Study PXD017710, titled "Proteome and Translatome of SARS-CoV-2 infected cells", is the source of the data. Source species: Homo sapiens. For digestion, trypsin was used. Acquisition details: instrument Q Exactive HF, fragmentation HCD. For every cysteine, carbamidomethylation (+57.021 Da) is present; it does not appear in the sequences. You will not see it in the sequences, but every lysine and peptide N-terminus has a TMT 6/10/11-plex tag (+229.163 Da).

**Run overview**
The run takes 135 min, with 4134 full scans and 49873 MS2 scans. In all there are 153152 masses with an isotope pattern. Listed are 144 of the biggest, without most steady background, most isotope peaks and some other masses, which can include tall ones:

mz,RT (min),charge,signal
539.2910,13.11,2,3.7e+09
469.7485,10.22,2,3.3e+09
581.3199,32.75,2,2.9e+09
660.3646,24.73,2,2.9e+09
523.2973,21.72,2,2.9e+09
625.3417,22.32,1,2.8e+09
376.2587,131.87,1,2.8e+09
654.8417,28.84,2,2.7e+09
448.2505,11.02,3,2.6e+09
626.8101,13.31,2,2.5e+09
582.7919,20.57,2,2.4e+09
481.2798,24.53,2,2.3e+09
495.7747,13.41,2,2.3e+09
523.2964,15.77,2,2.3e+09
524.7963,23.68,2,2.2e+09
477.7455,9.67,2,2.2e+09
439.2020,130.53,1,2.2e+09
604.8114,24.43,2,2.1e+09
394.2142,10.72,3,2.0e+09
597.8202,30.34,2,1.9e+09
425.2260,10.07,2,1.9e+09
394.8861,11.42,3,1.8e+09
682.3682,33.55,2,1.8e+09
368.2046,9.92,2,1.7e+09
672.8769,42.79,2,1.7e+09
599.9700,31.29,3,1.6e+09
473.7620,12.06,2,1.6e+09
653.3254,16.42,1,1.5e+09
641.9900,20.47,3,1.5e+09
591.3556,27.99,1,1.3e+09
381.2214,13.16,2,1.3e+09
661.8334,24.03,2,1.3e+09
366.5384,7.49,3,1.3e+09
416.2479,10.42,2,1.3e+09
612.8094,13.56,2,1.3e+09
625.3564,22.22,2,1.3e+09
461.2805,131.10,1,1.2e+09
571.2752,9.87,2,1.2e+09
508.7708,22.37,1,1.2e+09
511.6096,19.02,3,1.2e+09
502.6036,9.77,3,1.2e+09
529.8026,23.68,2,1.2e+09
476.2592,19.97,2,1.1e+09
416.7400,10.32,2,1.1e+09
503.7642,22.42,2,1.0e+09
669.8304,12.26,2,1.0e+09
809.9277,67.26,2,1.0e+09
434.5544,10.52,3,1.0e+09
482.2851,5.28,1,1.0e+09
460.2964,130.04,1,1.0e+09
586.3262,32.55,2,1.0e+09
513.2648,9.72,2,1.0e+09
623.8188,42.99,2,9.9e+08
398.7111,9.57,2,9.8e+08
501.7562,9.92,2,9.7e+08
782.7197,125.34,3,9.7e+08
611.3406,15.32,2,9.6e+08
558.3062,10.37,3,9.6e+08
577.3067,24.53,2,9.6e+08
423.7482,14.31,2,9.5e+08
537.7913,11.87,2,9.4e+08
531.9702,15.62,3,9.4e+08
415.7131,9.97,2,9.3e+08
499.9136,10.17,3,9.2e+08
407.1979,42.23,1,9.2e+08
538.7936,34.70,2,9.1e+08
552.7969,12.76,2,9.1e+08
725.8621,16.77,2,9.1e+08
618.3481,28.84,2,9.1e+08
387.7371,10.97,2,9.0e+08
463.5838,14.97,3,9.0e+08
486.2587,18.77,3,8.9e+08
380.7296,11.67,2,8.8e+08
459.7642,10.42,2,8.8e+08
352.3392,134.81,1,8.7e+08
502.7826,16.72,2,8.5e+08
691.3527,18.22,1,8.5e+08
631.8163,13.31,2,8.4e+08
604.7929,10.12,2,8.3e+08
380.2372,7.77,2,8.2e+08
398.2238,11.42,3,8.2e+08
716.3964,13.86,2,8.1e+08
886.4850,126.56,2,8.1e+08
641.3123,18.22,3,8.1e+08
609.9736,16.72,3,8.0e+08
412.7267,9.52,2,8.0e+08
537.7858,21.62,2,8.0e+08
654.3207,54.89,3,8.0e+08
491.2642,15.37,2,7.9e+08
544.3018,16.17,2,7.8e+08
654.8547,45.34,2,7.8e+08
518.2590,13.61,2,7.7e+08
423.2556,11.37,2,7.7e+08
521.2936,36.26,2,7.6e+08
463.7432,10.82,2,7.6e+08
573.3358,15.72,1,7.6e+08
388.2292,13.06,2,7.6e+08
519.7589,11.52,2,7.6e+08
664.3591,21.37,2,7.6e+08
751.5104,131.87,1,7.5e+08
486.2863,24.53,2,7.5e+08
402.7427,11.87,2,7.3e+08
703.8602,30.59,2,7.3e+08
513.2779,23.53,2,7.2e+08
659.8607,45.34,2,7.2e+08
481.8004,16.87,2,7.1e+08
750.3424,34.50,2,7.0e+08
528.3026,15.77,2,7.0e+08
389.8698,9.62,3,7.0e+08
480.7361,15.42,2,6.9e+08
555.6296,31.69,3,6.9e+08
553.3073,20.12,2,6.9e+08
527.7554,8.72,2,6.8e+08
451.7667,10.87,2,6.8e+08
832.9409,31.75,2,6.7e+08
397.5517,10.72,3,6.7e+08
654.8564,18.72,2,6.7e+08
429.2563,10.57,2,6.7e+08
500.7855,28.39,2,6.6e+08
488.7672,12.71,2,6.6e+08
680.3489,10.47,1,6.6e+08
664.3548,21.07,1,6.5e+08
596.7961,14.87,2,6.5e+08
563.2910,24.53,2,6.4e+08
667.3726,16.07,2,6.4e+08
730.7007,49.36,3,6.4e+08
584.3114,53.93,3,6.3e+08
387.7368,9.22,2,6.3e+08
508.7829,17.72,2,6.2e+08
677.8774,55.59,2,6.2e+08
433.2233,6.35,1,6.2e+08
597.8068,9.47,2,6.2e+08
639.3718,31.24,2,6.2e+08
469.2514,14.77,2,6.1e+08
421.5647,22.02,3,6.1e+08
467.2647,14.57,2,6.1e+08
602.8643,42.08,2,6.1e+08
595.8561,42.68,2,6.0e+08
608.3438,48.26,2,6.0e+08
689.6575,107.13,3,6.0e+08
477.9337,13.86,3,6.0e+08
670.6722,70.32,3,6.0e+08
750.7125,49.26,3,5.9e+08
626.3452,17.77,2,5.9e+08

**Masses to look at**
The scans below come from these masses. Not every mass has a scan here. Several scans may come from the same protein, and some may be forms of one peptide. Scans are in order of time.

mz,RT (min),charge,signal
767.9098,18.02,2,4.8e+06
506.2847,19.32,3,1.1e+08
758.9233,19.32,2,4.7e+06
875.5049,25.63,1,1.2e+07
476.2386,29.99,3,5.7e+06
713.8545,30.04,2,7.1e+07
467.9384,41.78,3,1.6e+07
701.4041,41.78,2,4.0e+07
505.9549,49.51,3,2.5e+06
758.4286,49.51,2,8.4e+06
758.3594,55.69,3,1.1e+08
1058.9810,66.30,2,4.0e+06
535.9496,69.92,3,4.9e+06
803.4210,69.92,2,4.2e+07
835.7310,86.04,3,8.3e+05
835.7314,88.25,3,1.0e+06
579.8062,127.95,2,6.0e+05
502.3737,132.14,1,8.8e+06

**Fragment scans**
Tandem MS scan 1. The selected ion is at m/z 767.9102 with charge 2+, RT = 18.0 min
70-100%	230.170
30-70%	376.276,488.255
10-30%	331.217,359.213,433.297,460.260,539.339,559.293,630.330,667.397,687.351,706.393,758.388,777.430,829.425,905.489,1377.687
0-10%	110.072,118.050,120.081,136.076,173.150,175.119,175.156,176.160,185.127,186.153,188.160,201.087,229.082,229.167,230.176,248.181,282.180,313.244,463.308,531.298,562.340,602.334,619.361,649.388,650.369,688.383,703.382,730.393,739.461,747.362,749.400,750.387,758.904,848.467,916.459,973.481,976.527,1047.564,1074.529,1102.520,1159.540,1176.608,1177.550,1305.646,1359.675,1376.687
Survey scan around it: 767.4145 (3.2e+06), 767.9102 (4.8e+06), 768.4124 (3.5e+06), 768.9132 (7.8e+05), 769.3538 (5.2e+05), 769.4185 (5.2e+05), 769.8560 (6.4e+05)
What each peak is:
201.087,int(EA)
230.170,cleaved tag
331.217,a1
359.213,b1
376.276,y1
433.297,y2
460.260,a2
488.255,b2
531.298,a3
559.293,b3
562.340,y3
602.334,y4-NH3
619.361,y4
630.330,b4
687.351,b5
688.383,y5-H2O
706.393,y5
730.393,a6
758.388,b6
758.904,prec-H2O++
777.430,y6
829.425,b7
848.467,y7
905.489,y8
916.459,b8
973.481,b9
976.527,y9
1047.564,y10
1074.529,a10
1102.520,b10
1159.540,b11
1176.608,y11
What it could be:
#1 EEAAGAASGEGK, probability 99%
From: Transcription factor Sp6 (SP6, Q3SY56)

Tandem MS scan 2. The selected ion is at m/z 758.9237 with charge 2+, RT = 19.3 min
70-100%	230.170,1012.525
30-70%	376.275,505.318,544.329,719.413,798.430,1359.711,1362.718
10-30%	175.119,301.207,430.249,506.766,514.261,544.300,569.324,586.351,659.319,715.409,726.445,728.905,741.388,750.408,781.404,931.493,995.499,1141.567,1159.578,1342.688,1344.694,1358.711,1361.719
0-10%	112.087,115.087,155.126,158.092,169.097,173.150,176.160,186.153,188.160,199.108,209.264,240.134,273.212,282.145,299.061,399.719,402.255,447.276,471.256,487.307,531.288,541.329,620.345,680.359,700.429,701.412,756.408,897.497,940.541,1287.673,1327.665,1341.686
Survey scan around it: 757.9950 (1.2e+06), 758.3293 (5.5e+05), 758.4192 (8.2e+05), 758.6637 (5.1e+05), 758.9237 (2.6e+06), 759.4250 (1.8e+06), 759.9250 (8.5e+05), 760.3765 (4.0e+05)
What each peak is:
112.087,immonium R-NH3
230.170,cleaved tag
273.212,a1
301.207,b1
376.275,y1
399.719,b5++
402.255,a2
430.249,b2
487.307,y2-H2O
505.318,y2
506.766,b7++
544.300,y7++
569.324,b3-NH3
586.351,b3
620.345,y3
719.413,y4
750.408,prec-NH3++
781.404,b5-NH3
798.430,b5
897.497,b6
931.493,y6
995.499,b7-NH3
1012.525,b7
1141.567,b8
What it could be:
#1 AERPDVDEK, probability 99%
From: Cytoplasmic dynein 1 heavy chain 1 (DYNC1H1, Q14204)

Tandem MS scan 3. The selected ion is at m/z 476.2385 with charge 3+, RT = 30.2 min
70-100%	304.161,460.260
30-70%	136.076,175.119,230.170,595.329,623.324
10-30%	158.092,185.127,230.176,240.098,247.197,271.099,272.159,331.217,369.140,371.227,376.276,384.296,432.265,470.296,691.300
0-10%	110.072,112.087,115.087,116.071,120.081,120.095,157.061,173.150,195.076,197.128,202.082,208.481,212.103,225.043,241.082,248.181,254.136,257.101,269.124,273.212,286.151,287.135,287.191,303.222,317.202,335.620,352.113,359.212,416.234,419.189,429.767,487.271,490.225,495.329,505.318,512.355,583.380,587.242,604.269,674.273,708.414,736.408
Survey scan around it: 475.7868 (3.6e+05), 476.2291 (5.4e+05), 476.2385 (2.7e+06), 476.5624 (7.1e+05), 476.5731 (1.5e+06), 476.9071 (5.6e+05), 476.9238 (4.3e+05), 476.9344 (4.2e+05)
What each peak is:
112.087,immonium R-NH3
136.076,immonium Y
158.092,y1-NH3
175.119,y1
202.082,int(SN)
230.170,cleaved tag
286.151,y2-H2O
287.135,y2-NH3
303.222,a1
304.161,y2
331.217,b1
419.189,y3
432.265,a2
460.260,b2
490.225,y4
587.242,y5-NH3
595.329,a3
604.269,y5
623.324,b3
674.273,y6-NH3
691.300,y6
708.414,a4
736.408,b4
What it could be:
#1 TEYLSNADER, probability 99%
From: Cytoplasmic dynein 1 heavy chain 1 (DYNC1H1, Q14204)

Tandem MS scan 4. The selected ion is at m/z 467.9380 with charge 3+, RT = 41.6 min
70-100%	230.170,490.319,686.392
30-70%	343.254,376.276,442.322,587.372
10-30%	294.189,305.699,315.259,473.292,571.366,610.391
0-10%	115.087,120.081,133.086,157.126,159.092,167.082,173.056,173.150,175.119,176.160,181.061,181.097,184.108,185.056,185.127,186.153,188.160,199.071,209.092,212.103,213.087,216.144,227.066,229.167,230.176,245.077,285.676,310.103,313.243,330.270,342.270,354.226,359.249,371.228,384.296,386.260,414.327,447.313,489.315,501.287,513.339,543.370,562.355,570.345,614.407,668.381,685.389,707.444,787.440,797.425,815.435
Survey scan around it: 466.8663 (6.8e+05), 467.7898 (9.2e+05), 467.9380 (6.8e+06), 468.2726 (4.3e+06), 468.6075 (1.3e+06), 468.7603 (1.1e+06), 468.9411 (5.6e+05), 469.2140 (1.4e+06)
What each peak is:
184.108,int(PN-CO)
212.103,int(PN)
227.066,int(ED-H2O)
230.170,cleaved tag
245.077,int(ED)
285.676,y3-NH3++
294.189,y3++
315.259,a1
343.254,b1
359.249,y1-NH3
376.276,y1
414.327,a2
442.322,b2
473.292,y2-NH3
490.319,y2
543.370,a3
570.345,y3-NH3
571.366,b3
587.372,y3
668.381,b4-H2O
686.392,b4
787.440,a5
797.425,b5-H2O
815.435,b5
What it could be:
#1 IVEDEPNK, probability 99%
From: Exportin-2 (CSE1L, P55060)

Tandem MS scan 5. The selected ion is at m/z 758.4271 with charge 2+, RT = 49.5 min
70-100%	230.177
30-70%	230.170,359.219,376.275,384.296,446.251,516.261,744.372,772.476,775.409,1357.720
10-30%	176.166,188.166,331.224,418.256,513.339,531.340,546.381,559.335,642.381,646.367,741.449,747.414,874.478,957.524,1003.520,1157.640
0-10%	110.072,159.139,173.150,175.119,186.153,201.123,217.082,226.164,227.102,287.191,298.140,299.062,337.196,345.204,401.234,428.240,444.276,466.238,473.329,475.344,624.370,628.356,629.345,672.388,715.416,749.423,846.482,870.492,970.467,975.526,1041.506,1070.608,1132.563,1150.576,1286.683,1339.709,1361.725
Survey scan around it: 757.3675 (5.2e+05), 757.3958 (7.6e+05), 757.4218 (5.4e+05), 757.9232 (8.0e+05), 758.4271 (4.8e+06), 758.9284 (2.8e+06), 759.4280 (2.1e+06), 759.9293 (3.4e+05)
What each peak is:
230.170,cleaved tag
287.191,b1
298.140,int(PEA)
376.275,y1
401.234,b2
475.344,y2
516.261,b3
546.381,y3
629.345,b4
744.372,b5
749.423,prec-H2O++
772.476,y5
970.467,b7
1041.506,b8
What it could be:
#1 GNDIDPEAVK, probability 99%
From: Hepatocyte growth factor receptor (MET, P08581)

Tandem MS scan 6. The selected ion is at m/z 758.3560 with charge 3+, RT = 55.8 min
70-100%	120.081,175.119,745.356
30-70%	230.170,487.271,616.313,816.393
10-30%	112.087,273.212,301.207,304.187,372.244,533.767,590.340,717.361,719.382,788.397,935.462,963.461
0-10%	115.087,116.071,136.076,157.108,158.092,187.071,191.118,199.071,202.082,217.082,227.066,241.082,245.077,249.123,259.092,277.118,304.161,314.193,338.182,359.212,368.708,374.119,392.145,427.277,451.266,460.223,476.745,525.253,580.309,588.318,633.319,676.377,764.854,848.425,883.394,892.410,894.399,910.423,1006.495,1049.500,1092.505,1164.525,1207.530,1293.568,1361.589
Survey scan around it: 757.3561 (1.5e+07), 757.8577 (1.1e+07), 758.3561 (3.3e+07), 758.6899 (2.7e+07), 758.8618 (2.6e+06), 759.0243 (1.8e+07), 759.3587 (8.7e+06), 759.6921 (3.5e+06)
What each peak is:
112.087,immonium R-NH3
120.081,immonium F
136.076,immonium Y
157.108,y1-H2O
158.092,y1-NH3
175.119,y1
187.071,int(AD)
199.071,int(SE-H2O)
202.082,int(NS)
217.082,int(SE)
227.066,int(DE-H2O)
230.170,cleaved tag
241.082,int(EE-H2O)
245.077,int(DE)
249.123,int(FE-CO)
259.092,int(EE)
273.212,a1
277.118,int(FE)
301.207,b1
304.187,y4++
314.193,y2-NH3
368.708,y5++
372.244,b2
374.119,int(DEE)
392.145,int(FED)
427.277,y3-NH3
476.745,y7++
487.271,b3
525.253,y8-NH3++
533.767,y8++
588.318,a4
590.340,y4-NH3
616.313,b4
717.361,a5
719.382,y5-NH3
745.356,b5
764.854,y12++
788.397,a6
816.393,b6
848.425,y6-NH3
935.462,y7-NH3
963.461,b7
1049.500,y8-NH3
1092.505,b8
1164.525,y9-NH3
1207.530,b9
1293.568,y10-NH3
What it could be:
#1 AADEEAFEDNSEEYIRR, probability 99%
From: Exportin-2 (CSE1L, P55060)

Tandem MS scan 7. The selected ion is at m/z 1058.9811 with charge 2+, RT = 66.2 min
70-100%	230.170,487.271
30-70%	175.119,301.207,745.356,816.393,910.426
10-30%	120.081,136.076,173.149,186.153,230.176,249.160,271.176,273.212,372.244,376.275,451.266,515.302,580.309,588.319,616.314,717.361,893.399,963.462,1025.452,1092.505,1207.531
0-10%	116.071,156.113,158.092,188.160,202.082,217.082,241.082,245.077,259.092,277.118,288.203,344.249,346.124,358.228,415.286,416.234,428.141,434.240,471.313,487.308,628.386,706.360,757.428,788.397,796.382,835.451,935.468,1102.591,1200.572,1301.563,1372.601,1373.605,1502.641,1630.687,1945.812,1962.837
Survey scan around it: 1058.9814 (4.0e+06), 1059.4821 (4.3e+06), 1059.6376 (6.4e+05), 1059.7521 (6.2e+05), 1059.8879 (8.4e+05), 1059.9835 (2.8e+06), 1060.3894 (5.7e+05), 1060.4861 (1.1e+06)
Compared with scan 6, this peptide measures about 156.10 Da lighter. The peaks in common include that scan's b3, b4, b5, b6, b7, b8, b9 and y1.
What each peak is:
120.081,immonium F
136.076,immonium Y
158.092,y1-NH3
175.119,y1
202.082,int(NS)
217.082,int(SE)
230.170,cleaved tag
241.082,int(EE-H2O)
245.077,int(DE)
259.092,int(EE)
271.176,y2-NH3
273.212,a1
277.118,int(FE)
288.203,y2
301.207,b1
344.249,a2
346.124,int(SEE)
372.244,b2
434.240,y3-NH3
451.266,y3
487.271,b3
580.309,y4
588.319,a4
616.314,b4
717.361,a5
745.356,b5
788.397,a6
796.382,y6
816.393,b6
893.399,y7-NH3
910.426,y7
935.468,a7
963.462,b7
1025.452,y8
1092.505,b8
1207.531,b9
1301.563,y10
1372.601,y11
1373.605,y11 isotope
1630.687,y13
What it could be:
#1 AADEEAFEDNSEEYIR, probability 99%
From: Exportin-2 (CSE1L, P55060)

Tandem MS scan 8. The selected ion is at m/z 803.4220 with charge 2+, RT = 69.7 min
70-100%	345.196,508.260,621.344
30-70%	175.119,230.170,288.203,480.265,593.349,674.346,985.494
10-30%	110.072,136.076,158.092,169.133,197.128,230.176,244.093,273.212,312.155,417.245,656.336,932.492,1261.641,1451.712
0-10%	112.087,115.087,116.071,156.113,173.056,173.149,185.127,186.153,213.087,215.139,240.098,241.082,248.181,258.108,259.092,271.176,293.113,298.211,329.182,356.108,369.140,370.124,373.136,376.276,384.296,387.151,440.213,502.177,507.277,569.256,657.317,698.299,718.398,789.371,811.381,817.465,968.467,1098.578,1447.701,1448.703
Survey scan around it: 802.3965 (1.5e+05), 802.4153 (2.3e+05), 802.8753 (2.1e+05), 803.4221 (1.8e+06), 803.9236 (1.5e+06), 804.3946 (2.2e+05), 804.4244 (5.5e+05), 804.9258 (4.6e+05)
What each peak is:
112.087,immonium R-NH3
136.076,immonium Y
158.092,y1-NH3
169.133,int(PV-CO)
175.119,y1
197.128,int(PV)
230.170,cleaved tag
240.098,int(QE-H2O)
241.082,int(EE-H2O)
244.093,int(DQ)
258.108,int(QE)
259.092,int(EE)
271.176,y2-NH3
288.203,y2
312.155,int(PVD)
345.196,b1
369.140,int(QEE-H2O)
373.136,int(DQE)
387.151,int(QEE)
417.245,y3
440.213,int(PVDQ)
480.265,a2
502.177,int(DQEE)
508.260,b2
569.256,int(PVDQE)
593.349,a3
621.344,b3
656.336,y5-H2O
657.317,y5-NH3
674.346,y5
698.299,int(PVDQEE)
718.398,b4
789.371,y6
817.465,b5
932.492,b6
968.467,y8-NH3
985.494,y8
1098.578,y9
1261.641,y10
What it could be:
#1 DYIPVDQEELR, probability 99%
From: Cytoplasmic dynein 1 heavy chain 1 (DYNC1H1, Q14204)

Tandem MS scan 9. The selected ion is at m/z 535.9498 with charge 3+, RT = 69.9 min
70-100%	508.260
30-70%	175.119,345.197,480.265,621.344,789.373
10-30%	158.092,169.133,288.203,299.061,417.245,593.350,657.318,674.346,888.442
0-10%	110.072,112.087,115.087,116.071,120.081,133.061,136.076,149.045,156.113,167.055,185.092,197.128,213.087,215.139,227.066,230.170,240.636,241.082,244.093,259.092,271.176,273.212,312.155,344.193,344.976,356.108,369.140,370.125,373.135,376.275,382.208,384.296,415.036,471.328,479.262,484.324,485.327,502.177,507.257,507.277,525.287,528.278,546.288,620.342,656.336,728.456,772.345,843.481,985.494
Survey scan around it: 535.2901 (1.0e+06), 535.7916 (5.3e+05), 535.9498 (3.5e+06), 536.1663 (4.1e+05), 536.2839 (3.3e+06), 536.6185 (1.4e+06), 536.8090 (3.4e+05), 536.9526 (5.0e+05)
The same neutral mass as scan 8, at another charge and at about the same time. Recurring here: that scan's b2, b3, y1, y2, y3, y5, y6 and y8.
What each peak is:
112.087,immonium R-NH3
136.076,immonium Y
158.092,y1-NH3
169.133,int(PV-CO)
175.119,y1
197.128,int(PV)
230.170,cleaved tag
241.082,int(EE-H2O)
244.093,int(DQ)
259.092,int(EE)
271.176,y2-NH3
288.203,y2
312.155,int(PVD)
345.197,b1
373.135,int(DQE)
417.245,y3
480.265,a2
502.177,int(DQEE)
508.260,b2
528.278,y4-H2O
546.288,y4
593.350,a3
621.344,b3
656.336,y5-H2O
657.318,y5-NH3
674.346,y5
772.345,y6-NH3
789.373,y6
888.442,y7
985.494,y8
What it could be:
#1 DYIPVDQEELR, probability 99%
From: Cytoplasmic dynein 1 heavy chain 1 (DYNC1H1, Q14204)

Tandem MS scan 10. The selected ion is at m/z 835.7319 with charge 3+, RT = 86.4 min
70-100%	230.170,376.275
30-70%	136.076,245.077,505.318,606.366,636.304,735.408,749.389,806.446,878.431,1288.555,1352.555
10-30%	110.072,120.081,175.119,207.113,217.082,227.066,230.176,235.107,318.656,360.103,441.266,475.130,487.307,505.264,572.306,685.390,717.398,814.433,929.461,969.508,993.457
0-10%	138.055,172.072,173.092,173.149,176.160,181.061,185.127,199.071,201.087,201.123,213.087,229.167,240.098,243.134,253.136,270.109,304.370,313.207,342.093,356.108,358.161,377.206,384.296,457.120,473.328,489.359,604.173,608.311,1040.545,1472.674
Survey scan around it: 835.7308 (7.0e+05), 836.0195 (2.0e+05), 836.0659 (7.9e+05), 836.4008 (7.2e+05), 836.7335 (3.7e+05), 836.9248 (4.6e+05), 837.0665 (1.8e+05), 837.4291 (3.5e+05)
What each peak is:
136.076,immonium Y
173.092,int(AE-CO)
185.127,int(LA)
201.087,int(AE)
207.113,int(AY-CO)
217.082,int(ED-CO)
227.066,int(ED-H2O)
230.170,cleaved tag
235.107,int(AY)
243.134,int(LE)
245.077,int(ED)
342.093,int(DED-H2O)
358.161,int(LED)
360.103,int(DED)
376.275,y1
377.206,b1
441.266,b2-CH4SO
475.130,int(DEDD)
487.307,y2-H2O
505.264,b2
505.318,y2
572.306,b3-CH4SO
606.366,y3
608.311,a3
636.304,b3
685.390,b4-CH4SO
717.398,y4-H2O
735.408,y4
749.389,b4
806.446,y5
814.433,b5-CH4SO
878.431,b5
929.461,b6-CH4SO
969.508,y6
993.457,b6
1040.545,y7
1288.555,b9-CH4SO
1352.555,b9
1472.674,b11-CH4SO
What it could be:
#1 M(+15.99)QMLEDEDDLAYAETEK, probability 99%
From: Cytoplasmic dynein 1 heavy chain 1 (DYNC1H1, Q14204)

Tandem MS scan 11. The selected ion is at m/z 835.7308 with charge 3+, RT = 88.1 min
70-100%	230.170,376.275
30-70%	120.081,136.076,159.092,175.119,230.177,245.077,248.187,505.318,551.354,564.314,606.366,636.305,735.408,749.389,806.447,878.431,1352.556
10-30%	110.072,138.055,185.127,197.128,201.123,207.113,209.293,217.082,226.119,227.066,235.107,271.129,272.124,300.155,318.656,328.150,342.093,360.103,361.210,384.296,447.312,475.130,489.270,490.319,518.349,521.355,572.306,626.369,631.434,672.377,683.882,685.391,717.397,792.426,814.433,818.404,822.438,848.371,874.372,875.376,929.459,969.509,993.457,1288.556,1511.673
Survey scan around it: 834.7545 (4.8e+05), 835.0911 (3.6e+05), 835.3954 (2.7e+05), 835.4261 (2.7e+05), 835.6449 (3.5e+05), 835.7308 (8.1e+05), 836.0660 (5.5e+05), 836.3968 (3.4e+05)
The same precursor as scan 10, but 2 min later. A modification may sit on another residue here, which would move the fragments between the two sites. Recurring here: scan 10's b6, b9, y1, y2, y3, y4, y5 and y6.
What each peak is:
136.076,immonium Y
230.170,cleaved tag
300.155,int(DLA)
342.093,int(DED-H2O)
360.103,int(DED)
361.210,b1
376.275,y1
475.130,int(DEDD)
489.270,b2
505.318,y2
572.306,b3-CH4SO
606.366,y3
636.305,b3
685.391,b4-CH4SO
717.397,y4-H2O
735.408,y4
749.389,b4
806.447,y5
814.433,b5-CH4SO
878.431,b5
929.459,b6-CH4SO
969.509,y6
993.457,b6
1288.556,b9-CH4SO
1352.556,b9
What it could be:
#1 MQM(+15.99)LEDEDDLAYAETEK, probability 99%
From: Cytoplasmic dynein 1 heavy chain 1 (DYNC1H1, Q14204)

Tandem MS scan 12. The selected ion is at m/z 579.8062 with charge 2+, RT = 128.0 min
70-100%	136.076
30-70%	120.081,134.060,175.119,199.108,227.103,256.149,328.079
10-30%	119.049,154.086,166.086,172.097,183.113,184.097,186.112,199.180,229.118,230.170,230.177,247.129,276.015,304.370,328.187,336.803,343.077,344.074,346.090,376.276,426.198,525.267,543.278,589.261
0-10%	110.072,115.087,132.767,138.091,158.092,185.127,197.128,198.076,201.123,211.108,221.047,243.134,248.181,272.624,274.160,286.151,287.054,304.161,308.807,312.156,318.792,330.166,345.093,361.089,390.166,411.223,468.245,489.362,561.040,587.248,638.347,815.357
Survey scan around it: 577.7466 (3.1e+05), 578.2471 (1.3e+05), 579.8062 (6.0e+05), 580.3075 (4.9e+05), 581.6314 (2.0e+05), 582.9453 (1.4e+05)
What each peak is: no ion series assigned
What it could be: not identified

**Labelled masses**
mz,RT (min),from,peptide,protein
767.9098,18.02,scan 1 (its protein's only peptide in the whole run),EEAAGAASGEGK,SP6 (rests on one peptide)
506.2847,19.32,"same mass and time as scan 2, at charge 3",AERPDVDEK,DYNC1H1
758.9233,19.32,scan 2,AERPDVDEK,DYNC1H1
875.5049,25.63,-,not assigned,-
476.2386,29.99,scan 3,TEYLSNADER,DYNC1H1
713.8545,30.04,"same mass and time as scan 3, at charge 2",TEYLSNADER,DYNC1H1
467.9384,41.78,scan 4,IVEDEPNK,CSE1L
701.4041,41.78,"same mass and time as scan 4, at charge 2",IVEDEPNK,CSE1L
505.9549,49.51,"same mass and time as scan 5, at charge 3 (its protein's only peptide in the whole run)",GNDIDPEAVK,MET (rests on one peptide)
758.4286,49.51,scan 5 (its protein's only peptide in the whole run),GNDIDPEAVK,MET (rests on one peptide)
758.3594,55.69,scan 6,AADEEAFEDNSEEYIRR,CSE1L
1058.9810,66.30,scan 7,AADEEAFEDNSEEYIR,CSE1L
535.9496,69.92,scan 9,DYIPVDQEELR,DYNC1H1
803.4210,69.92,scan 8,DYIPVDQEELR,DYNC1H1
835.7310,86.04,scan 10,M(+15.99)QMLEDEDDLAYAETEK,DYNC1H1
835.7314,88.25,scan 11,MQM(+15.99)LEDEDDLAYAETEK,DYNC1H1
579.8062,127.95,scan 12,not assigned,-
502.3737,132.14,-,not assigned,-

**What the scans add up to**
- Scans 2, 3, 8, 9, 10 and 11: 4 peptides of Cytoplasmic dynein 1 heavy chain 1 (DYNC1H1, Q14204). These scans cover residues 2880-2890, 3550-3559, 3719-3727 and 4346-4362 of its 4646 residues.
- Scans 4, 6 and 7: 3 peptides of Exportin-2 (CSE1L, P55060). These scans cover residues 76-83 and 356-372 of its 971 residues.